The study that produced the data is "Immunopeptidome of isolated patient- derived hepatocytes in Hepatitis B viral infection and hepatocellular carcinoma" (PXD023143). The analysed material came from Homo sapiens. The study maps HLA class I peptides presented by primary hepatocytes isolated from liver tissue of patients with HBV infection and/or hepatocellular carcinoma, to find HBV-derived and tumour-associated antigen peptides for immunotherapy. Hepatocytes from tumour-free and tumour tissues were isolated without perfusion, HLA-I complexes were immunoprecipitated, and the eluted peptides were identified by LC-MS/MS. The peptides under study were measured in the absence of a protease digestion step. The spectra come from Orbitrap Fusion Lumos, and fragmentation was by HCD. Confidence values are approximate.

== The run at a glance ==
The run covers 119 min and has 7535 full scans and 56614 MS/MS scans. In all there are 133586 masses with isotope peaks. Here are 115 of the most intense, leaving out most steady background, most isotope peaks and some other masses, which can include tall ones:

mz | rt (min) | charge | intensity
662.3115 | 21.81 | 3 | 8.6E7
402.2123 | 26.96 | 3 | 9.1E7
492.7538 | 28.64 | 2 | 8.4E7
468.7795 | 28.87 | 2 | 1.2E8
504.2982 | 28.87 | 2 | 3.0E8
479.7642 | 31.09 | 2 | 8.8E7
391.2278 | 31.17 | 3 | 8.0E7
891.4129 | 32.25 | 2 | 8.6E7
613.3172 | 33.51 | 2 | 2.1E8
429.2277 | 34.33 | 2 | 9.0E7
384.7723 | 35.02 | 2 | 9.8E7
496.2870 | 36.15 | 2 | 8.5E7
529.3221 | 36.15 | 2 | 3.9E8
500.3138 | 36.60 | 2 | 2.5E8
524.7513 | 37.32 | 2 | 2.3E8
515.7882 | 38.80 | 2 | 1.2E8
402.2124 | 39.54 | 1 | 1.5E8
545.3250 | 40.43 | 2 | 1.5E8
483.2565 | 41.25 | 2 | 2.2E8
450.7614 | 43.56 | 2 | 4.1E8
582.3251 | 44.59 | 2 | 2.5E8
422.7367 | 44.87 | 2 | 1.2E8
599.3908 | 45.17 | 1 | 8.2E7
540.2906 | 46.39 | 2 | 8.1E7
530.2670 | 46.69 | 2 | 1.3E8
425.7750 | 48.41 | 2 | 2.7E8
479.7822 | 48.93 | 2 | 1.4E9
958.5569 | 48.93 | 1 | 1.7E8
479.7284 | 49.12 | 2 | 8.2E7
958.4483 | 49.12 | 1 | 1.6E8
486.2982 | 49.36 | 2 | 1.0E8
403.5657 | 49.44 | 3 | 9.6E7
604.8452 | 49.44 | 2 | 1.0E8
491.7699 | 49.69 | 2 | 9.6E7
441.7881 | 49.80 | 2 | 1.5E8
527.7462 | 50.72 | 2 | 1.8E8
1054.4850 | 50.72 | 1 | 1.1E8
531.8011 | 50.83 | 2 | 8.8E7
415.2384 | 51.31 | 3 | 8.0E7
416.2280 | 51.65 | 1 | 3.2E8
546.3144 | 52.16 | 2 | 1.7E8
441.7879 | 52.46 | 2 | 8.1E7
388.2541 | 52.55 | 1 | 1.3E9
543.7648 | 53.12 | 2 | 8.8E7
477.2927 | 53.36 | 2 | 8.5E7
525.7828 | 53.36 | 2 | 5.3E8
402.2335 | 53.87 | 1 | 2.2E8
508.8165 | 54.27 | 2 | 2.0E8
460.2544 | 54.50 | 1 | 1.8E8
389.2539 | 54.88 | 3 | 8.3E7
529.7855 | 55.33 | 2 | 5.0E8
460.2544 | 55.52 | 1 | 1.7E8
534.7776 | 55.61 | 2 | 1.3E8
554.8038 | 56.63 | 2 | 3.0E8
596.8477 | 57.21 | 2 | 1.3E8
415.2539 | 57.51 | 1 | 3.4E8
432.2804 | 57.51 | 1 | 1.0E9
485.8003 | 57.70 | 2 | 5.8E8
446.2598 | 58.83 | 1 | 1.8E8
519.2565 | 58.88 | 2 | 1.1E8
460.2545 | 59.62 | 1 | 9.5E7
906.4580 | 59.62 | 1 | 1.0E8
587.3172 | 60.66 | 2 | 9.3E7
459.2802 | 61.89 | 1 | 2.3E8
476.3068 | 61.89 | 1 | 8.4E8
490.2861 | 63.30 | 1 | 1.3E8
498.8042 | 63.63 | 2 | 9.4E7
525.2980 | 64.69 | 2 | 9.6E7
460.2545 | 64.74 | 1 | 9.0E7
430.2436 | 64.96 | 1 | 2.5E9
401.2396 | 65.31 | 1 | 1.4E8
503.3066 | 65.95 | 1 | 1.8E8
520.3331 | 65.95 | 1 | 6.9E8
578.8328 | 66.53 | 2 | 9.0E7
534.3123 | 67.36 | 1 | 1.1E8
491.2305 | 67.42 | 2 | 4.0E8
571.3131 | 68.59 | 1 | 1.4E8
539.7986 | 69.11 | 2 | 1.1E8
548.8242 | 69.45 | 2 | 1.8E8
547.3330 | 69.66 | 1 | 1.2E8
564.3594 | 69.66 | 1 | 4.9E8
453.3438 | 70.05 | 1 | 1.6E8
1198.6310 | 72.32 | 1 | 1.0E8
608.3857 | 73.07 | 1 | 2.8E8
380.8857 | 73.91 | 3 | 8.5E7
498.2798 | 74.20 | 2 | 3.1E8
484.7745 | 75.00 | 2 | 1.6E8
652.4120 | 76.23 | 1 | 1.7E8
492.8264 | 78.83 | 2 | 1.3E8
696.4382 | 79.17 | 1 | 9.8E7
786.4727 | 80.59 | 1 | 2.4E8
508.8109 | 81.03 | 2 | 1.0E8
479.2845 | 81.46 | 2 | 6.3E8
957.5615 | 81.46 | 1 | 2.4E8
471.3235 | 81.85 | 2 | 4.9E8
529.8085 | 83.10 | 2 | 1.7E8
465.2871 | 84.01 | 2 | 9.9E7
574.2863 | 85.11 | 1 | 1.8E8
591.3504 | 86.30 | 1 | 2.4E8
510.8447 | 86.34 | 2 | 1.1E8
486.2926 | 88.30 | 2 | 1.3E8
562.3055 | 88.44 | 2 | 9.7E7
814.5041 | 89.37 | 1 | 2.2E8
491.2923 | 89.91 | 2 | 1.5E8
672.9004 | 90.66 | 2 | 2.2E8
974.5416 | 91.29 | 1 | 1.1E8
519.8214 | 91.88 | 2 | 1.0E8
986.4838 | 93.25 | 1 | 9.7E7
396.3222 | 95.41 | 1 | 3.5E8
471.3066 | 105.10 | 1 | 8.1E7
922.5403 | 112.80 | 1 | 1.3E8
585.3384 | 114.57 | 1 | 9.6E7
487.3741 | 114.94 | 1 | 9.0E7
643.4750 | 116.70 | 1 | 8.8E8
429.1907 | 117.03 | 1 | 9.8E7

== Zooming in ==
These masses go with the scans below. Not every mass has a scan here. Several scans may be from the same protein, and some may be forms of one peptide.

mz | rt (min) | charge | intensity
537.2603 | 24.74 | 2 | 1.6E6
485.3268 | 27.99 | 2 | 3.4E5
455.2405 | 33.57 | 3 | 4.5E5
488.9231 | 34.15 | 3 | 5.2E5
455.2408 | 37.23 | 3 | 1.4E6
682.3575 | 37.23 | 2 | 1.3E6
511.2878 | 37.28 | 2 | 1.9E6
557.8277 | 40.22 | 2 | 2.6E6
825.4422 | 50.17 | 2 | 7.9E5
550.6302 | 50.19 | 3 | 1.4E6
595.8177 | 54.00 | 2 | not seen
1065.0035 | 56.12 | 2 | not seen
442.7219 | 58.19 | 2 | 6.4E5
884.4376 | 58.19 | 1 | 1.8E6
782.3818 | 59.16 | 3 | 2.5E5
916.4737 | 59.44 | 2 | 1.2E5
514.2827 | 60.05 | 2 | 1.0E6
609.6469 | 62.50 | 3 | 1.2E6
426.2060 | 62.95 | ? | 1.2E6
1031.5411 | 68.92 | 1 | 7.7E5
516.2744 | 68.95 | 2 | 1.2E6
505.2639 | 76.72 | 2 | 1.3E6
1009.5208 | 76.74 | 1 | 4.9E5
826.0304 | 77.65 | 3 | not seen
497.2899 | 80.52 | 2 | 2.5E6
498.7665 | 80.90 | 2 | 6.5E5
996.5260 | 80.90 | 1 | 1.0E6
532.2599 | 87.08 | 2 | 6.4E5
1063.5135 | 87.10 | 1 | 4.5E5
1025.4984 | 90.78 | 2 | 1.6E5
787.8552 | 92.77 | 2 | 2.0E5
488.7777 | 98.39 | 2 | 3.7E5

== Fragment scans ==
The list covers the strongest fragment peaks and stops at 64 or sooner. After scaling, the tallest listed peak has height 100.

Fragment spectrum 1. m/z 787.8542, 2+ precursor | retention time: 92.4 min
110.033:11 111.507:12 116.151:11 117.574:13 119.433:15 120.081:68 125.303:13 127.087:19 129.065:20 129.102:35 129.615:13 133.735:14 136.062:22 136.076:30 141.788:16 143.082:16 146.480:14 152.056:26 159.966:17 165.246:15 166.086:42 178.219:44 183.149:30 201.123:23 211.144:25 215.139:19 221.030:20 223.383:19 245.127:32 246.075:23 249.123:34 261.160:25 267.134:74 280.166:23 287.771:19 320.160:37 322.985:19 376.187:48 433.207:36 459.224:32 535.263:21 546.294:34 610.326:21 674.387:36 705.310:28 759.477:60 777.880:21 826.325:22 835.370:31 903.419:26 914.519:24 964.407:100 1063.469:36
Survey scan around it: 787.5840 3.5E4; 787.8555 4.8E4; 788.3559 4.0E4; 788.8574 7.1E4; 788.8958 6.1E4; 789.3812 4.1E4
Peaks accounted for: 166.086 [y1 +F], 267.134 [y2 +T], 245.127 [b2 +FP], 835.370 [b7], 964.407 [b8 +E], 1063.469 [b9 +V], 249.123 [y2-H2O], 320.160 [y3-H2O], 459.224 [int(PFVD)], 120.081 [Imm-F]
Rank 1: FPFVDDNEVSSATF (0.90)

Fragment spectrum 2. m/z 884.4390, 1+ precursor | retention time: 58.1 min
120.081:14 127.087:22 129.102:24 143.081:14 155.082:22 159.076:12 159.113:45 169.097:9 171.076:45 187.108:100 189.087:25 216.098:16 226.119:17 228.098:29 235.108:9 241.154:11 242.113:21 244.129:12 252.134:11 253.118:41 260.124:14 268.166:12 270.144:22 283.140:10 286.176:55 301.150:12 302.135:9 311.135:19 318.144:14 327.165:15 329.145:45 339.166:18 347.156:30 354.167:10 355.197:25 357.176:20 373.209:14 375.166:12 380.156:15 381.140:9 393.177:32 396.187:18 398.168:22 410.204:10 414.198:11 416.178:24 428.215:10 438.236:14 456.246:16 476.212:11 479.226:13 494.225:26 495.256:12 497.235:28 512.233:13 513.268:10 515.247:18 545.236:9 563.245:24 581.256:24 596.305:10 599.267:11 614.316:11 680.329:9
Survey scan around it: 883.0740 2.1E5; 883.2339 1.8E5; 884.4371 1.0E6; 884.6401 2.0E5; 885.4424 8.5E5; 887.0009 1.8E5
Peaks accounted for: 253.118 [y2 +SF], 354.167 [y3 +T], 512.233 [y5 +TG], 599.267 [y6 +S], 187.108 [b2 +SV], 286.176 [b3 +V], 373.209 [b4 +S], 235.108 [y2-H2O], 393.177 [y4-H2O], 494.225 [y5-H2O], 581.256 [y6-H2O], 680.329 [y7-H2O], 355.197 [b4-H2O], 456.246 [b5-H2O], 513.268 [b6-H2O], 614.316 [b7-H2O], 159.113 [a2], 242.113 [int(TGT-H2O)], 260.124 [int(TGT)], 347.156 [int(STGT)], 120.081 [Imm-F]
Rank 1: SVVSTGTSF (0.99)

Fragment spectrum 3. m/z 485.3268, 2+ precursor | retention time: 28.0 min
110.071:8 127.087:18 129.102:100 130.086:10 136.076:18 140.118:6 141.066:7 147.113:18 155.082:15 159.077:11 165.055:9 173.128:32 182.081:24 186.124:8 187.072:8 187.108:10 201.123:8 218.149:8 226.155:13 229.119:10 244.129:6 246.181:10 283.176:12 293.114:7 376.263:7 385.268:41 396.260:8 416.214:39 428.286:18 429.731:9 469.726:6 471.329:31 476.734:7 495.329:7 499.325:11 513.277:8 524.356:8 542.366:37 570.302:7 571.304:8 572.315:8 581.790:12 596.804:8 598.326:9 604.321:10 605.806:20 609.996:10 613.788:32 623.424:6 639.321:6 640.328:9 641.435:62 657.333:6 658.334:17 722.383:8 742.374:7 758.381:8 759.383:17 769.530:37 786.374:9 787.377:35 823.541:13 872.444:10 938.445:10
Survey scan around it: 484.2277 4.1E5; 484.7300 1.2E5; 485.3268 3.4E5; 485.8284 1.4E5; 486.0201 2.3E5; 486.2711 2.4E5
Peaks accounted for: 147.113 [y1 +K], 246.181 [y2 +V], 471.329 [y4 +PK], 542.366 [y5 +A], 641.435 [y6 +V], 769.530 [y7 +K], 385.268 [y7 2+], 201.123 [b2 +SL], 428.286 [b4 +KV], 499.325 [b5 +A], 823.541 [b8 +PKV], 129.102 [y1-H2O], 130.086 [y1-NH3], 173.128 [a2], 396.260 [int(KVAP)]
Rank 1: SLKVAPKVK (0.99)
Apparently also in the isolation window: RTAPSGSEY (2+, m/z 484.23): 182.081 [y1], 513.277 [b5], 570.302 [b6], 657.333 [b7], 786.374 [b8]

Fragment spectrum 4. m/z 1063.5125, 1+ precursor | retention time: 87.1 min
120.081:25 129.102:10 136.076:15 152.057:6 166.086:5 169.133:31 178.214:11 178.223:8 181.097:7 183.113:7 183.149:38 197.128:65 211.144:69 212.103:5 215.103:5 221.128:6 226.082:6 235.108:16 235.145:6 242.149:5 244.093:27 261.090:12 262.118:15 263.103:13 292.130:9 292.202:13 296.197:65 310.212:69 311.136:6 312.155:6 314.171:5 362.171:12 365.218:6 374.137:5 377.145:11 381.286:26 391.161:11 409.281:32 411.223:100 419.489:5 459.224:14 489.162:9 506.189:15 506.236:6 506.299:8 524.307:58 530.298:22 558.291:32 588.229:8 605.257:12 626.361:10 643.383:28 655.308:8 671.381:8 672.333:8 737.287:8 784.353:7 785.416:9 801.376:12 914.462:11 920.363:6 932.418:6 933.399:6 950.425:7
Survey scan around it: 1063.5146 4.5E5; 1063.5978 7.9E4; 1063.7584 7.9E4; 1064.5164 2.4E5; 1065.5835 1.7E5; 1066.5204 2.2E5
Peaks accounted for: 950.425 [y8], 211.144 [b2 +LP], 310.212 [b3 +V], 409.281 [b4 +V], 524.307 [b5 +D], 671.381 [b6 +F], 785.416 [b7 +N], 914.462 [b8 +E], 261.090 [y2-H2O], 737.287 [y6-NH3], 932.418 [y8-H2O], 933.399 [y8-NH3], 506.299 [b5-H2O], 183.149 [a2], 381.286 [a4], 643.383 [a6], 296.197 [int(PVV)], 314.171 [int(VVD)], 362.171 [int(VDF)], 377.145 [int(DFN)], 391.161 [int(FNE)], 411.223 [int(PVVD)], 506.189 [int(DFNE)], 558.291 [int(PVVDF)], 672.333 [int(PVVDFN)], 120.081 [Imm-F]
Rank 1: LPVVDFNEM (0.99)

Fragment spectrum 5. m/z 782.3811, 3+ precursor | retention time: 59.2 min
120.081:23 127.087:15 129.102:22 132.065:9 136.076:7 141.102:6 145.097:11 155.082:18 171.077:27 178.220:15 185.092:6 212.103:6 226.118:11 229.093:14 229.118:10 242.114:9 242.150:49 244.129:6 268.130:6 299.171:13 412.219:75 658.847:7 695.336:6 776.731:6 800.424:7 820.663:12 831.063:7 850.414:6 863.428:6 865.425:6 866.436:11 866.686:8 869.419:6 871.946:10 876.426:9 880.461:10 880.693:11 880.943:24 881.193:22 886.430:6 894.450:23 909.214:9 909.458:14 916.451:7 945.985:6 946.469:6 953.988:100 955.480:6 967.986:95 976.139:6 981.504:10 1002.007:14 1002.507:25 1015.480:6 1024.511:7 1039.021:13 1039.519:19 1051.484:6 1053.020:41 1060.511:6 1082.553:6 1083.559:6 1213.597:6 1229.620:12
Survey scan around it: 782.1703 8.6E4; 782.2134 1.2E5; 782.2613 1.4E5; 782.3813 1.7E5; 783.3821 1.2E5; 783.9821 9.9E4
Peaks accounted for: 880.461 [y8], 981.504 [y9 +T], 1082.553 [y10 +T], 1229.620 [y11 +F], 871.946 [y17 2+], 1002.007 [y19 2+ +PY], 229.093 [b2 +NN], 863.428 [y8-NH3], 120.081 [Imm-F], 136.076 [Imm-Y], 1002.507 [y19 2+ 13C], 1083.559 [y10 13C]
Rank 1: NNNPYGNGTAIFTTNGATARKY (0.90)

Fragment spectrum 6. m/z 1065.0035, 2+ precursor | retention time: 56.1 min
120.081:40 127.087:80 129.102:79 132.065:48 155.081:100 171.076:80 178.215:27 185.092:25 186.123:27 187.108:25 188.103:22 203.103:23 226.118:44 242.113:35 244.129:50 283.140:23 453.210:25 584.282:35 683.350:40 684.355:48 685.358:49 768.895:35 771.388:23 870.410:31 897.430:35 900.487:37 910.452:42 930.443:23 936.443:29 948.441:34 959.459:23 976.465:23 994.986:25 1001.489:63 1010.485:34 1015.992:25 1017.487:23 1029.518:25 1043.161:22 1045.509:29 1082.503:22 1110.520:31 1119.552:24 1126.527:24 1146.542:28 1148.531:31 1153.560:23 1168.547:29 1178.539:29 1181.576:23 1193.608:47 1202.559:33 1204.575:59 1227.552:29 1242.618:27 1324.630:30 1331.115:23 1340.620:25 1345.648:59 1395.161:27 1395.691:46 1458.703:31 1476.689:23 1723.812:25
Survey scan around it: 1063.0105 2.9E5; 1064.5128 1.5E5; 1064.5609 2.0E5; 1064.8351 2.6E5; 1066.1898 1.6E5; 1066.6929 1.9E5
Peaks accounted for: no ion series assigned
Rank 1: no confident match

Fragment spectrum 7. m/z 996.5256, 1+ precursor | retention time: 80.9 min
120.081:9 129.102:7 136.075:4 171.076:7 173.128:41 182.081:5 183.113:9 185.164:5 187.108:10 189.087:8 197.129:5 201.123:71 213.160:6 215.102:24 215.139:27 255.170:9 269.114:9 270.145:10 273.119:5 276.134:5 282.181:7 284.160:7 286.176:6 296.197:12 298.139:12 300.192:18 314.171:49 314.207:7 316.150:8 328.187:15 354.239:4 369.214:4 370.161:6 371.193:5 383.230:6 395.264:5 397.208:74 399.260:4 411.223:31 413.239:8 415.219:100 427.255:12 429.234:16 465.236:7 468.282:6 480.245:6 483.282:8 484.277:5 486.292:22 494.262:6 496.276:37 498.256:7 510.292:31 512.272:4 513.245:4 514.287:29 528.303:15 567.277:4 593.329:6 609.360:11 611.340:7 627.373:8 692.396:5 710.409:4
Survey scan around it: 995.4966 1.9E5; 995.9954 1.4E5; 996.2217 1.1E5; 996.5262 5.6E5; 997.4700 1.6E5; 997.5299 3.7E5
Peaks accounted for: 182.081 [y1 +Y], 269.114 [y2 +S], 370.161 [y3 +T], 201.123 [b2 +TV], 300.192 [b3 +V], 415.219 [b4 +D], 514.287 [b5 +V], 627.373 [b6 +L], 465.236 [y4-H2O], 397.208 [b4-H2O], 496.276 [b5-H2O], 609.360 [b6-H2O], 710.409 [b7-H2O], 173.128 [a2], 486.292 [a5], 171.076 [int(TS-H2O)], 185.164 [int(VL-CO)], 187.108 [int(VD-CO)], 189.087 [int(TS)], 197.129 [int(LT-H2O)], 213.160 [int(VL)], 215.102 [int(VD)], 215.139 [int(LT)], 296.197 [int(VLT-H2O)], 314.171 [int(VVD)], 314.207 [int(VLT)], 328.187 [int(DVL)], 413.239 [int(VVDV)], 427.255 [int(VDVL)], 429.234 [int(DVLT)], 136.075 [Imm-Y]
Rank 1: TVVDVLTSY (0.99)

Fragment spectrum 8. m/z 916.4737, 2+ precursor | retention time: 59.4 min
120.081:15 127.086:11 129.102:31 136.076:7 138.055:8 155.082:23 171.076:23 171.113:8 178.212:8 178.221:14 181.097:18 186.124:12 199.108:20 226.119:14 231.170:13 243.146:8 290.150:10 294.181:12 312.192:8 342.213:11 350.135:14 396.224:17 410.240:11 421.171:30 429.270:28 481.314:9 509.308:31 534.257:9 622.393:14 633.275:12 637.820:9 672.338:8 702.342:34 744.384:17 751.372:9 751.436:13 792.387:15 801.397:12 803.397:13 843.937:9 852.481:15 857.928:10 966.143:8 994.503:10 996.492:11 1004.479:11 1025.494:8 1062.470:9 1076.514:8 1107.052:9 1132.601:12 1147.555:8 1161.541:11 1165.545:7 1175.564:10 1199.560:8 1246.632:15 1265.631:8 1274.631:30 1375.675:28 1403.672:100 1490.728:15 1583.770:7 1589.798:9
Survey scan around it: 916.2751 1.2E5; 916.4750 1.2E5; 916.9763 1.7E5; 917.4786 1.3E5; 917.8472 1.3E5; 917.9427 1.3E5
Peaks accounted for: 231.170 [y2 +IV], 429.270 [y4 +PT], 1490.728 [y13], 1589.798 [y14 +V], 243.146 [b3 +GGK], 342.213 [b4 +V], 744.384 [b7 +MDR], 1175.564 [b11], 1274.631 [b12 +V], 637.820 [b12 2+], 1403.672 [b13 +E], 702.342 [b13 2+], 801.397 [b15 2+ +PT], 857.928 [b16 2+ +I], 226.119 [b3-NH3], 1583.770 [b15-H2O], 792.387 [b15-H2O 2+], 1246.632 [a12], 1375.675 [a13], 294.181 [int(PTI-H2O)], 312.192 [int(PTI)], 136.076 [Imm-Y]
Rank 1: GGKVMDRPGNYVEPTIV (0.99)

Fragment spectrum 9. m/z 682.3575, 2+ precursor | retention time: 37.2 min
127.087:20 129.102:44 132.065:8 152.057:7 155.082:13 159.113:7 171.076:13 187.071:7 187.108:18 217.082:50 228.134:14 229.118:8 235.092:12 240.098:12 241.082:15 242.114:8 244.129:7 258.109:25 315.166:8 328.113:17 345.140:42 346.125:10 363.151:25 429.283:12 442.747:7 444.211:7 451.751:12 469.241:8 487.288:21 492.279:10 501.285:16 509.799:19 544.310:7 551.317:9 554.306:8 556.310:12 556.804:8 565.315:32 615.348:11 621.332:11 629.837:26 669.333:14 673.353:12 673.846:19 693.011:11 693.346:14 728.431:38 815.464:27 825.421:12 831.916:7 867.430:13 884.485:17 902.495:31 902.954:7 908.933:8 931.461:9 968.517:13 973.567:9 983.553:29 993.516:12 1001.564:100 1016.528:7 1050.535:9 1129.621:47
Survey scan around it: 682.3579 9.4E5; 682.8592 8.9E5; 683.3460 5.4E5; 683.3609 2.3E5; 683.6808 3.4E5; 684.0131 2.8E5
Peaks accounted for: 235.092 [y2 +ES], 363.151 [y3 +Q], 429.283 [b4], 544.310 [b5 +D], 615.348 [b6 +A], 728.431 [b7 +L], 815.464 [b8 +S], 902.495 [b9 +S], 451.751 [b9 2+], 1001.564 [b10 +V], 501.285 [b10 2+], 1129.621 [b11 +Q], 565.315 [b11 2+], 629.837 [b12 2+ +E], 217.082 [y2-H2O], 345.140 [y3-H2O], 346.125 [y3-NH3], 444.211 [y4-H2O], 884.485 [b9-H2O], 442.747 [b9-H2O 2+], 983.553 [b10-H2O], 492.279 [b10-H2O 2+], 556.310 [b11-H2O 2+], 556.804 [b11-NH3 2+], 973.567 [a10], 673.353 [precursor-H2O 2+], 673.846 [precursor-NH3 2+], 159.113 [int(SV-CO)], 187.071 [int(DA)], 187.108 [int(SV)], 228.134 [int(VQ)], 240.098 [int(QE-H2O)], 244.129 [int(KD)], 258.109 [int(QE)], 315.166 [int(AKD)]
Rank 1: KTAKDALSSVQES (0.99)

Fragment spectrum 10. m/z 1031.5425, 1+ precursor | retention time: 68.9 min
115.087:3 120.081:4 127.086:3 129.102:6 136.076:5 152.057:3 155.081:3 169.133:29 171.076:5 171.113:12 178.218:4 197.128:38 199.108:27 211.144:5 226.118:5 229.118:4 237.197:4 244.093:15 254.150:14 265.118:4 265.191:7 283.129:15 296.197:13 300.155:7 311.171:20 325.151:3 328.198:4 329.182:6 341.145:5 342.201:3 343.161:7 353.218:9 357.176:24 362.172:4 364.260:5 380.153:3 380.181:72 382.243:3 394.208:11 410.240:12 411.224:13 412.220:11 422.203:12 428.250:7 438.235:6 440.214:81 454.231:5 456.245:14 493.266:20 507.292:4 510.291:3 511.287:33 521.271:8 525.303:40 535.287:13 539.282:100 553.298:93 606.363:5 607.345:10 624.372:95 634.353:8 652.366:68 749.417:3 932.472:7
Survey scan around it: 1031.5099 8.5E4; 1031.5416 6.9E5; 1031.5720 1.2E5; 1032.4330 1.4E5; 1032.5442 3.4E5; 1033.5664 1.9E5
Peaks accounted for: 283.129 [y2 +TY], 380.181 [y3 +P], 493.266 [y4 +L], 932.472 [y9], 197.128 [b2 +VP], 296.197 [b3 +V], 353.218 [b4 +G], 410.240 [b5 +G], 539.282 [b6 +E], 652.366 [b7 +L], 749.417 [b8 +P], 265.118 [y2-H2O], 362.172 [y3-H2O], 521.271 [b6-H2O], 634.353 [b7-H2O], 169.133 [a2], 382.243 [a5], 511.287 [a6], 624.372 [a7], 244.093 [int(GGE)], 254.150 [int(PVG)], 300.155 [int(GEL)], 311.171 [int(PVGG)], 343.161 [int(VGGE)], 357.176 [int(GGEL)], 440.214 [int(PVGGE)], 553.298 [int(PVGGEL)], 136.076 [Imm-Y]
Rank 1: VPVGGELPTY (0.99)

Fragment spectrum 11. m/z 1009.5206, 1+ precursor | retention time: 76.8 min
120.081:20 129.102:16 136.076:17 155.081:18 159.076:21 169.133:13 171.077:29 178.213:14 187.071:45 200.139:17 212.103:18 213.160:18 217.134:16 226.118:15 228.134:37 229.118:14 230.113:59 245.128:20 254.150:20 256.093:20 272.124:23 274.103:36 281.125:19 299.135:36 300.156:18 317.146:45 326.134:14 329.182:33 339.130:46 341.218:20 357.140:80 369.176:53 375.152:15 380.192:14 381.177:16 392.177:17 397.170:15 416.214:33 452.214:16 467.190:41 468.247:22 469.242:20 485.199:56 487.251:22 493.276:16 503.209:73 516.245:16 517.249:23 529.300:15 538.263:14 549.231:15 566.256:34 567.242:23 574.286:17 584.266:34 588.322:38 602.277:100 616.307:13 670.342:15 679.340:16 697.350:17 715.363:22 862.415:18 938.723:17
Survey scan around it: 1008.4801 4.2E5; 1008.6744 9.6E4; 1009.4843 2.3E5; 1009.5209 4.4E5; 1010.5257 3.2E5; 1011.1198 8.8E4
Peaks accounted for: 187.071 [b2 +DA], 274.103 [b3 +S], 375.152 [b4 +T], 503.209 [b5 +Q], 602.277 [b6 +V], 715.363 [b7 +L], 357.140 [b4-H2O], 485.199 [b5-H2O], 584.266 [b6-H2O], 697.350 [b7-H2O], 159.076 [a2], 574.286 [a6], 299.135 [int(STQ-H2O)], 317.146 [int(STQ)], 329.182 [int(TQV)], 341.218 [int(QVL)], 416.214 [int(STQV)], 136.076 [Imm-Y]
Rank 1: DASTQVLLY (0.99)

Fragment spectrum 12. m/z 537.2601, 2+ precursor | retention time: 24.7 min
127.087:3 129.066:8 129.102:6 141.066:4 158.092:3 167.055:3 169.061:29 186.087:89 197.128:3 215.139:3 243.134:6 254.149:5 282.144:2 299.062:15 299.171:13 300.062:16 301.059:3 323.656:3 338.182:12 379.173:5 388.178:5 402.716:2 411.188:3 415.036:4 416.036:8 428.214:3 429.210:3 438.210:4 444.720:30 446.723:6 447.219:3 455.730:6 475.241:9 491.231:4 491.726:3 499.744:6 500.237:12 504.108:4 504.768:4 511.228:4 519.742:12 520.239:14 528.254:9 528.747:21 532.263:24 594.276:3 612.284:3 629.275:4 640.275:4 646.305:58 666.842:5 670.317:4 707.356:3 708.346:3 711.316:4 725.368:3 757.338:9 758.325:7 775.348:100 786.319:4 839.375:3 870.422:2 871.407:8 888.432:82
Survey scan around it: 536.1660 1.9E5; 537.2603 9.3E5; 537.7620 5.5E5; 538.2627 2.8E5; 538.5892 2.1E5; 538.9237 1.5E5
Peaks accounted for: 338.182 [y2 +RY], 475.241 [y3 +H], 532.263 [y4 +G], 646.305 [y5 +N], 323.656 [y5 2+], 775.348 [y6 +E], 388.178 [y6 2+], 888.432 [y7 +I], 444.720 [y7 2+], 186.087 [b2 +GQ], 299.171 [b3 +I], 428.214 [b4 +E], 446.723 [b8 2+], 629.275 [y5-NH3], 757.338 [y6-H2O], 758.325 [y6-NH3], 379.173 [y6-H2O 2+], 870.422 [y7-H2O], 871.407 [y7-NH3], 499.744 [y8-H2O 2+], 500.237 [y8-NH3 2+], 169.061 [b2-NH3], 282.144 [b3-NH3], 411.188 [b4-NH3], 438.210 [b8-NH3 2+], 158.092 [a2], 528.254 [precursor-H2O 2+], 528.747 [precursor-NH3 2+], 215.139 [int(IE-CO)], 243.134 [int(IE)]
Rank 1: GQIENGHRY (0.99)

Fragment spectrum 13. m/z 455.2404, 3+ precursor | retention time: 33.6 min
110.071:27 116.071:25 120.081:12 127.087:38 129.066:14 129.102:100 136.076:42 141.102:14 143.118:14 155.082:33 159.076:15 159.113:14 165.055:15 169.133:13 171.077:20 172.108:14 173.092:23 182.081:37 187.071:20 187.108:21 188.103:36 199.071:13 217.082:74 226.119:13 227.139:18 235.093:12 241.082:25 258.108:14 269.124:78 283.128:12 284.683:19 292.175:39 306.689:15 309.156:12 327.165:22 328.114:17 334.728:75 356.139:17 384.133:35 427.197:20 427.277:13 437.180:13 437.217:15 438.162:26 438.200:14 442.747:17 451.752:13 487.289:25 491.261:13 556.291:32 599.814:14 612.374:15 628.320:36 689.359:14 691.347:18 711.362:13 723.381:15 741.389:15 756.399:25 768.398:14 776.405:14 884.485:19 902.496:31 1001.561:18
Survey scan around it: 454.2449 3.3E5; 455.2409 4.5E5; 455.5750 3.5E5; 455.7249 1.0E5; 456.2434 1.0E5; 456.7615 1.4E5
The same neutral mass as scan 9, in a different charge state, but 4 min earlier. Recurring here: scan 9's b9, b9 2+, b10 and y2.
Peaks accounted for: 235.093 [y2 +ES], 902.496 [b9], 451.752 [b9 2+], 1001.561 [b10 +V], 217.082 [y2-H2O], 884.485 [b9-H2O], 442.747 [b9-H2O 2+]
Rank 1: KTAKDALSSVQES (0.90)

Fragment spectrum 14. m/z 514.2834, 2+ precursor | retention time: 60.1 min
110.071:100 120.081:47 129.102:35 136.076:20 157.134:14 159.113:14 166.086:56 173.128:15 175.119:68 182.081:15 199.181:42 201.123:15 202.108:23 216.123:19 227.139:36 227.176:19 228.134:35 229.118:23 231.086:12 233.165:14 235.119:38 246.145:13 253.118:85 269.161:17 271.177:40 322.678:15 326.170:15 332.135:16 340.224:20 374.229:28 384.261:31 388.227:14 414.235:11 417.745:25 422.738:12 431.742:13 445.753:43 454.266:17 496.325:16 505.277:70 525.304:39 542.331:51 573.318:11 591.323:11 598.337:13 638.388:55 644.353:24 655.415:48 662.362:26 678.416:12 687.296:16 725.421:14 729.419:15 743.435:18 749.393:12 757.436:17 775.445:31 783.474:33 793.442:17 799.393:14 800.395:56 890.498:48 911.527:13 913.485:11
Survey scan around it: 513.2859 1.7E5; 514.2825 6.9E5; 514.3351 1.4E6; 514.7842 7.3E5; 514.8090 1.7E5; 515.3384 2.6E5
Peaks accounted for: 166.086 [y1 +F], 253.118 [y2 +S], 678.416 [y6], 793.442 [y7 +D], 890.498 [y8 +P], 445.753 [y8 2+], 235.119 [b2 +HP], 591.323 [b5 +DIK], 662.362 [b6 +A], 775.445 [b7 +I], 388.227 [b7 2+], 431.742 [b8 2+ +S], 332.135 [b3-H2O], 573.318 [b5-H2O], 644.353 [b6-H2O], 322.678 [b6-H2O 2+], 757.436 [b7-H2O], 422.738 [b8-H2O 2+], 505.277 [precursor-H2O 2+], 326.170 [int(PDI)], 454.266 [int(PDIK)], 525.304 [int(PDIKA)], 638.388 [int(PDIKAI)], 110.071 [Imm-H], 120.081 [Imm-F]
Rank 1: HPDIKAISF (0.99)
Apparently also in the isolation window: KLSNVLQQV (2+, m/z 514.81): 246.145 [y2], 542.331 [b5], 655.415 [b6], 783.474 [b7], 911.527 [b8]

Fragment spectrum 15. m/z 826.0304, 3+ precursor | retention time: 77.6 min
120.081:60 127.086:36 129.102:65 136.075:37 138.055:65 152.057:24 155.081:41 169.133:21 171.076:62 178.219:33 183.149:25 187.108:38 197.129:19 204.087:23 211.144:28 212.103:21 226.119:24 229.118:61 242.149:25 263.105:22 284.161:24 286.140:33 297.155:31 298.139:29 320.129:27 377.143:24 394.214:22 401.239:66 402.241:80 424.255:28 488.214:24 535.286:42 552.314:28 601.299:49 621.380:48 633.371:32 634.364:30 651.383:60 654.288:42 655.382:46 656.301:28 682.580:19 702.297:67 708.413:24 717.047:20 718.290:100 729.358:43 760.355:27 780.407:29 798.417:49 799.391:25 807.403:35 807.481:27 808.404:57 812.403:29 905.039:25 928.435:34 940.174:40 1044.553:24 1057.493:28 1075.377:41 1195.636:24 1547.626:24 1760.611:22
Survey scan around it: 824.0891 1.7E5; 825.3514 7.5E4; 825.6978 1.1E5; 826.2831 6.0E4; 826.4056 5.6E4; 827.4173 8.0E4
Peaks accounted for: no ion series assigned
Rank 1: not identified

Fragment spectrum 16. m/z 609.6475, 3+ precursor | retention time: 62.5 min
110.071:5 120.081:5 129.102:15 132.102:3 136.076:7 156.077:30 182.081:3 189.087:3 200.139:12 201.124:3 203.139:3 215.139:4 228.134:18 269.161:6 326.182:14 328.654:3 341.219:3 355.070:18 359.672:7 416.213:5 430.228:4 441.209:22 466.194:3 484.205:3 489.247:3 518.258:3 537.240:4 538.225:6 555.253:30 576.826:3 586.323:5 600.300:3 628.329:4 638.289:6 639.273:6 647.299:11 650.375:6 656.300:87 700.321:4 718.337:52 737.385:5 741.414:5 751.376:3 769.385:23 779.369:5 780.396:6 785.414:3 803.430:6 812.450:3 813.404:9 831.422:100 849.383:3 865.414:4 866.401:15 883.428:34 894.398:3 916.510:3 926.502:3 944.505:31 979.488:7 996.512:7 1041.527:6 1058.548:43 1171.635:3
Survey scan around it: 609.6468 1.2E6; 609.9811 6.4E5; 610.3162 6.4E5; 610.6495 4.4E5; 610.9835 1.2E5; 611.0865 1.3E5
Peaks accounted for: 132.102 [y1 +L], 718.337 [y7], 831.422 [y8 +L], 944.505 [y9 +L], 1058.548 [y10 +N], 1171.635 [y11 +I], 656.300 [b6], 769.385 [b7 +I], 883.428 [b8 +N], 996.512 [b9 +L], 228.134 [y2-H2O], 700.321 [y7-H2O], 813.404 [y8-H2O], 926.502 [y9-H2O], 1041.527 [y10-NH3], 638.289 [b6-H2O], 639.273 [b6-NH3], 751.376 [b7-H2O], 865.414 [b8-H2O], 866.401 [b8-NH3], 979.488 [b9-NH3], 215.139 [int(LT)], 341.219 [int(INL)]
Rank 1: NEVANQINLLTADGQNL (0.70)

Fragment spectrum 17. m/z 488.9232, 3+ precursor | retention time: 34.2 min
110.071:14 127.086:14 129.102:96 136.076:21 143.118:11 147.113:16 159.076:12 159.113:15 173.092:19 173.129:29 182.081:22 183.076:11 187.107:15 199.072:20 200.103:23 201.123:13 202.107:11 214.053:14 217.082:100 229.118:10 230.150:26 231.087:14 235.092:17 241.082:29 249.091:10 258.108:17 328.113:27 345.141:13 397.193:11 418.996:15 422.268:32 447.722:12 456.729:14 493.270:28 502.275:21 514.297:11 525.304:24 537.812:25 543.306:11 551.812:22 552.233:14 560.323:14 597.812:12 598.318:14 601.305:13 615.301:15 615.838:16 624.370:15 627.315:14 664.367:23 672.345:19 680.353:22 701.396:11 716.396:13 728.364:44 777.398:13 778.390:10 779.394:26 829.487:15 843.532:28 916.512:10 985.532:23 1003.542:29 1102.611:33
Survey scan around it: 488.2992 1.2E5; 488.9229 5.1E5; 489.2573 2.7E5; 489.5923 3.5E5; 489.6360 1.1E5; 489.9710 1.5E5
Against scan 9, this peptide measures about 101.05 Da heavier. Shared peaks include scan 9's y2. Shifted by that mass, divided by the ion's charge: scan 9's b6 to 716.396 (b7 here), b8 to 916.512 (b9 here), b9 to 1003.542 (b10 here), b9 2+ to 502.275 (b10 2+ here), b10 to 1102.611 (b11 here).
Peaks accounted for: 235.092 [y2 +ES], 230.150 [b2 +TK], 716.396 [b7], 916.512 [b9 +LS], 1003.542 [b10 +S], 502.275 [b10 2+], 1102.611 [b11 +V], 551.812 [b11 2+], 615.838 [b12 2+ +Q], 680.353 [b13 2+ +E], 217.082 [y2-H2O], 345.141 [y3-H2O], 985.532 [b10-H2O], 493.270 [b10-H2O 2+]
Rank 1: TKTAKDALSSVQES (0.99)

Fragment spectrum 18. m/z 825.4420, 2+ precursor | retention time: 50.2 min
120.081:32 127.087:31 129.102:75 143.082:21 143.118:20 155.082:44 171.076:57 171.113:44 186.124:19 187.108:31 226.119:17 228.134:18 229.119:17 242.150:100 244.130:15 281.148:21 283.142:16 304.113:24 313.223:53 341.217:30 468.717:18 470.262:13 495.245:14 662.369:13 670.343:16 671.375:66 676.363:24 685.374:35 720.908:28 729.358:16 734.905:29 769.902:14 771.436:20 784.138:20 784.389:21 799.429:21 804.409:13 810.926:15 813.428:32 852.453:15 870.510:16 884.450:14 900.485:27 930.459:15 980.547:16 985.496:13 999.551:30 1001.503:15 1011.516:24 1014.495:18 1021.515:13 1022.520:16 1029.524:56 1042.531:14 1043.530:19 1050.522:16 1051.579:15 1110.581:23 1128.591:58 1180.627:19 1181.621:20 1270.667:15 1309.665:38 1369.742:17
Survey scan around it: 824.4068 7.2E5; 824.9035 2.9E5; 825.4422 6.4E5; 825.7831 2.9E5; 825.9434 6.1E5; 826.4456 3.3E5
Peaks accounted for: 281.148 [y2 +VY], 852.453 [y8], 980.547 [y9 +K], 1051.579 [y10 +A], 1180.627 [y11 +E], 1309.665 [y12 +E], 171.113 [b2 +LG], 242.150 [b3 +A], 341.217 [b4 +V], 470.262 [b5 +E], 670.343 [b7 +EA], 1270.667 [b13], 1369.742 [b14 +V], 685.374 [b14 2+], 734.905 [b15 2+ +V], 676.363 [b14-H2O 2+], 143.118 [a2], 313.223 [a4], 228.134 [int(GAV)], 1181.621 [y11 13C]
Rank 1: LGAVEEAKKEGGTVVY (0.99)

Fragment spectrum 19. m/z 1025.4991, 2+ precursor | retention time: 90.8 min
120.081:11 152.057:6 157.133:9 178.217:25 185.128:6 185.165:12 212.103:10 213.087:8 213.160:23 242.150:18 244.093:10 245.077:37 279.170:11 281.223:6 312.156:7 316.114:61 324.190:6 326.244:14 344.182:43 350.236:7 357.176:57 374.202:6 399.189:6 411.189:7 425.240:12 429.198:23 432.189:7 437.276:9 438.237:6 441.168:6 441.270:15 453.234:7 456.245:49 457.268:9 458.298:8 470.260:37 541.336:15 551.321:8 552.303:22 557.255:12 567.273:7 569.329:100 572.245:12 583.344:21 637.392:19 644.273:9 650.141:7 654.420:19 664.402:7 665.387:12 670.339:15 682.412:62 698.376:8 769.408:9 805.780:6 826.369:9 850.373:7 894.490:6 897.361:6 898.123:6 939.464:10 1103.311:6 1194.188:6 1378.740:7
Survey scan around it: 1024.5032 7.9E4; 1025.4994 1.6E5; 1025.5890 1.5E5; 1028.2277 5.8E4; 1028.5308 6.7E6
Peaks accounted for: 279.170 [y2 +IF], 939.464 [y9], 245.077 [b2 +DE], 316.114 [b3 +A], 429.198 [b4 +I], 557.255 [b5 +Q], 670.339 [b6 +I], 769.408 [b7 +V], 411.189 [b4-H2O], 120.081 [Imm-F]
Rank 1: DEAIQIVNNNPYGNGTAIF (0.90)

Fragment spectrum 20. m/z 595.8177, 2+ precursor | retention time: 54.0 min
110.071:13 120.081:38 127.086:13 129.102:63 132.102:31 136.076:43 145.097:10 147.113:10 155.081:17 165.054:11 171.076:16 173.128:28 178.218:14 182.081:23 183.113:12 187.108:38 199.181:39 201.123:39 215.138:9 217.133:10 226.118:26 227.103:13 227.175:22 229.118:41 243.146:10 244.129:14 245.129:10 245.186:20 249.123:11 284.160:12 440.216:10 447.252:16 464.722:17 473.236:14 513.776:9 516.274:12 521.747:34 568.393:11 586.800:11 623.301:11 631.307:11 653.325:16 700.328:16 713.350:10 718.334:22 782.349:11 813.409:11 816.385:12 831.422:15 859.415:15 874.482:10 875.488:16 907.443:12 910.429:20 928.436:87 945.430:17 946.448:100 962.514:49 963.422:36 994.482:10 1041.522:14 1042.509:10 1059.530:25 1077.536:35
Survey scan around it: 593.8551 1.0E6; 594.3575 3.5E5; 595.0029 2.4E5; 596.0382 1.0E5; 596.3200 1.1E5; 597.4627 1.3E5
Peaks accounted for: 132.102 [y1 +L], 245.186 [y2 +I], 875.488 [y9], 962.514 [y10 +S], 1077.536 [y11 +D], 229.118 [b2 +ID], 859.415 [b9], 946.448 [b10 +S], 1059.530 [b11 +I], 227.175 [y2-H2O], 713.350 [b7-H2O], 928.436 [b10-H2O], 464.722 [b10-H2O 2+], 1041.522 [b11-H2O], 1042.509 [b11-NH3], 201.123 [a2], 831.422 [a9]
Rank 1: IDSGTKEGASIL (0.99)

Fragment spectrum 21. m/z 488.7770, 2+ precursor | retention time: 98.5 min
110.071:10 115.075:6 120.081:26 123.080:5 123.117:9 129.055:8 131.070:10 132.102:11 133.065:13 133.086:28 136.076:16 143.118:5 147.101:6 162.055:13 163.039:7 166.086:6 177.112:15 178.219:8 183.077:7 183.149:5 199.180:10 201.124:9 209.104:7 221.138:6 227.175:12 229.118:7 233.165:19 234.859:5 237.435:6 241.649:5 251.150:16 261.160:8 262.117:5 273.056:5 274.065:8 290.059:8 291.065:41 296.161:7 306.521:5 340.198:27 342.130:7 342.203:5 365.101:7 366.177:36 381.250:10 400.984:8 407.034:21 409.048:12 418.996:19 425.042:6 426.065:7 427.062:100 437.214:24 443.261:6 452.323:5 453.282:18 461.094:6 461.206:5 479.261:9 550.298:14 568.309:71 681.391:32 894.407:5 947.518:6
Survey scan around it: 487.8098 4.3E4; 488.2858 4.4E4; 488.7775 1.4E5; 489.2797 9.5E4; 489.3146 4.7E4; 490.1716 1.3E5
Peaks accounted for: 132.102 [y1 +L], 340.198 [y3 +HA], 453.282 [y4 +L], 568.309 [y5 +D], 681.391 [y6 +L], 183.077 [b2 +[-17.0265]-QA], 296.161 [b3 +L], 550.298 [y5-H2O], 342.203 [int(LLD)], 366.177 [int(DLH)], 437.214 [int(DLHA)], 479.261 [int(LDLH)], 110.071 [Imm-H]
Rank 1: [-17.0265]-QALLDLHAL (0.99)

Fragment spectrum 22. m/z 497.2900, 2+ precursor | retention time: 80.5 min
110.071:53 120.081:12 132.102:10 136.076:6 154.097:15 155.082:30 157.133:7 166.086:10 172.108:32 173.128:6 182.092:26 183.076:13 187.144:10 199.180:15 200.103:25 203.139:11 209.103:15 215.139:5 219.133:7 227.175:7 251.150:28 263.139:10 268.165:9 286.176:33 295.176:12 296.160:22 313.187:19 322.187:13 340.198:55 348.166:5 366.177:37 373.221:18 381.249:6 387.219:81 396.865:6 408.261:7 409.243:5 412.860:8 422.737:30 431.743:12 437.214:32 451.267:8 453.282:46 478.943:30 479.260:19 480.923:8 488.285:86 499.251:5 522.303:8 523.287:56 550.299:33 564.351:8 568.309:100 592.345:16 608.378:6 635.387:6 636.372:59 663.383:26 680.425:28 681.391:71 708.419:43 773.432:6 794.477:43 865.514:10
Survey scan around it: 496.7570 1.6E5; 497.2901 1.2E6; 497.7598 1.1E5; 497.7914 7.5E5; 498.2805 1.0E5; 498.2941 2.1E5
Compared with scan 21, the neutral mass is about 17.03 Da heavier. The peaks in common include that scan's y1, y3, y4, y5 and y6. Moved by the same mass: that scan's b2 to 200.103, b3 to 313.187.
Peaks accounted for: 132.102 [y1 +L], 203.139 [y2 +A], 340.198 [y3 +H], 453.282 [y4 +L], 568.309 [y5 +D], 681.391 [y6 +L], 794.477 [y7 +L], 865.514 [y8 +A], 200.103 [b2 +QA], 313.187 [b3 +L], 431.743 [b8 2+], 322.187 [y3-H2O], 550.299 [y5-H2O], 663.383 [y6-H2O], 182.092 [b2-H2O], 183.076 [b2-NH3], 295.176 [b3-H2O], 296.160 [b3-NH3], 408.261 [b4-H2O], 409.243 [b4-NH3], 523.287 [b5-H2O], 636.372 [b6-H2O], 773.432 [b7-H2O], 387.219 [b7-H2O 2+], 422.737 [b8-H2O 2+], 172.108 [a2], 488.285 [precursor-H2O 2+], 199.180 [int(LL-CO)], 209.103 [int(HA)], 227.175 [int(LL)], 251.150 [int(LH)], 366.177 [int(DLH)], 437.214 [int(DLHA)], 479.260 [int(LDLH)], 110.071 [Imm-H]
Rank 1: QALLDLHAL (0.99)

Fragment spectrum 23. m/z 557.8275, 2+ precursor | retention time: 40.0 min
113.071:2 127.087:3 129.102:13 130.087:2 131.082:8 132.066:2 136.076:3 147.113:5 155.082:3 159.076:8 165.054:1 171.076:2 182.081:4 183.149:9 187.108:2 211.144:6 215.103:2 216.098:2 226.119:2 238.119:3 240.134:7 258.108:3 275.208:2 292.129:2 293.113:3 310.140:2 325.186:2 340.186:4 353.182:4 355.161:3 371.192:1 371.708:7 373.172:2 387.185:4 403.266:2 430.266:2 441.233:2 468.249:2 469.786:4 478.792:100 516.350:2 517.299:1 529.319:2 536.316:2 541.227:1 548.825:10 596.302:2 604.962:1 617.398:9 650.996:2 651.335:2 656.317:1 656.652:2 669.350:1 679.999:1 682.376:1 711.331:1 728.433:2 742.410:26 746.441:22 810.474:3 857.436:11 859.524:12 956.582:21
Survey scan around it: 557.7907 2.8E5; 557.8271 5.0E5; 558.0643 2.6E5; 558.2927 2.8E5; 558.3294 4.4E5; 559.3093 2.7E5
Peaks accounted for: 147.113 [y1 +K], 275.208 [y2 +K], 403.266 [y3 +Q], 516.350 [y4 +I], 617.398 [y5 +T], 746.441 [y6 +E], 859.524 [y7 +L], 430.266 [y7 2+], 956.582 [y8 +P], 478.792 [y8 2+], 529.319 [y9 2+ +T], 159.076 [b2 +GT], 129.102 [y1-H2O], 130.087 [y1-NH3], 728.433 [y6-H2O], 469.786 [y8-H2O 2+], 238.119 [b3-H2O], 131.082 [a2], 548.825 [precursor-H2O 2+], 183.149 [int(PL-CO)], 211.144 [int(PL)], 340.186 [int(PLE)], 441.233 [int(TPLE)], 682.376 [int(PLETIQ)]
Rank 1: GTPLETIQKK (0.99)
Apparently also in the isolation window: GTVDPQELQK (2+, m/z 557.79): 373.172 [b4], 517.299 [y4], 742.410 [y6], 857.436 [y7]

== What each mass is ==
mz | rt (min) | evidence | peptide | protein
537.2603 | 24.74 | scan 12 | GQIENGHRY | TTC17
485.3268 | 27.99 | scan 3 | SLKVAPKVK | UQCRC2
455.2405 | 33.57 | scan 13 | KTAKDALSSVQES | APOC3
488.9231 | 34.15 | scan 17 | TKTAKDALSSVQES | APOC3
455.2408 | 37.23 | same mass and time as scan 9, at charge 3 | KTAKDALSSVQES | APOC3
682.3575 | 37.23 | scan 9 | KTAKDALSSVQES | APOC3
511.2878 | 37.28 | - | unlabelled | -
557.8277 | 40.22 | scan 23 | GTPLETIQKK | NDUFB3
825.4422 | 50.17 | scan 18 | LGAVEEAKKEGGTVVY | ALDH7A1
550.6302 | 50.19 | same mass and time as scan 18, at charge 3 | LGAVEEAKKEGGTVVY | ALDH7A1
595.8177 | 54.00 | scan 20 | IDSGTKEGASIL | ALDH6A1
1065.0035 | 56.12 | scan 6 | unlabelled | -
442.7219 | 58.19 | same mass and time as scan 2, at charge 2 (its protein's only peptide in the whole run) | SVVSTGTSF | MAVS (rests on one peptide)
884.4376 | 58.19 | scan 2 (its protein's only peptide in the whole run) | SVVSTGTSF | MAVS (rests on one peptide)
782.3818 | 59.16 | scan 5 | NNNPYGNGTAIFTTNGATARKY | ALDH6A1
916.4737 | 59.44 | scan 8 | GGKVMDRPGNYVEPTIV | ALDH7A1
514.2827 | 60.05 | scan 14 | HPDIKAISF | ALDH6A1
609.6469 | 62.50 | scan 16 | NEVANQINLLTADGQNL (uncertain) | -
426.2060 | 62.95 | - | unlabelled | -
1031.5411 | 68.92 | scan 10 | VPVGGELPTY | TTC17
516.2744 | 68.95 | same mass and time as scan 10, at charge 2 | VPVGGELPTY | TTC17
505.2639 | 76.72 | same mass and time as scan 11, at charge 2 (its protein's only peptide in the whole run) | DASTQVLLY | JAK3 (rests on one peptide)
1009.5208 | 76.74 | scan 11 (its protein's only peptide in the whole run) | DASTQVLLY | JAK3 (rests on one peptide)
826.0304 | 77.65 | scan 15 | unlabelled | -
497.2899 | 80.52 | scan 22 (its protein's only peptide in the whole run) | QALLDLHAL | FTL (rests on one peptide)
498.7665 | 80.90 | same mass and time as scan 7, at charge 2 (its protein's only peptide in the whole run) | TVVDVLTSY | INVS (rests on one peptide)
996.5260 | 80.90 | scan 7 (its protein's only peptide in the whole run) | TVVDVLTSY | INVS (rests on one peptide)
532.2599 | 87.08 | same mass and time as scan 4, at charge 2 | LPVVDFNEM | NFE2L2
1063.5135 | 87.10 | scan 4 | LPVVDFNEM | NFE2L2
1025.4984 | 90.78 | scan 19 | DEAIQIVNNNPYGNGTAIF | ALDH6A1
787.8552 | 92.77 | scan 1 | FPFVDDNEVSSATF | NFE2L2
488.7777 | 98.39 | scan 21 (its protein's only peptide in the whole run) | [-17.0265]-QALLDLHAL | FTL (rests on one peptide)

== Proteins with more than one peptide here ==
- Scans 1 and 4: 2 peptides of Nuclear factor erythroid 2-related factor 2 (NFE2L2, Q16236). These scans cover residues 127-140 and 476-484 of its 605 residues.
- Scans 5, 14, 19 and 20: 4 peptides of Methylmalonate-semialdehyde/malonate-semialdehyde dehydrogenase [acylating], mitochondrial (ALDH6A1, Q02252). These scans cover residues 251-259, 371-382 and 432-460 of its 535 residues.
- Scans 8 and 18: 2 peptides of Alpha-aminoadipic semialdehyde dehydrogenase (ALDH7A1, P49419). These scans cover residues 382-414 of its 539 residues.
- Scans 9, 13 and 17: 2 peptides of Apolipoprotein C-III (APOC3, P02656). These scans cover residues 40-53 of its 99 residues.
- Scans 10 and 12: 2 peptides of Tetratricopeptide repeat protein 17 (TTC17, Q96AE7). These scans cover residues 513-522 and 863-871 of its 1141 residues.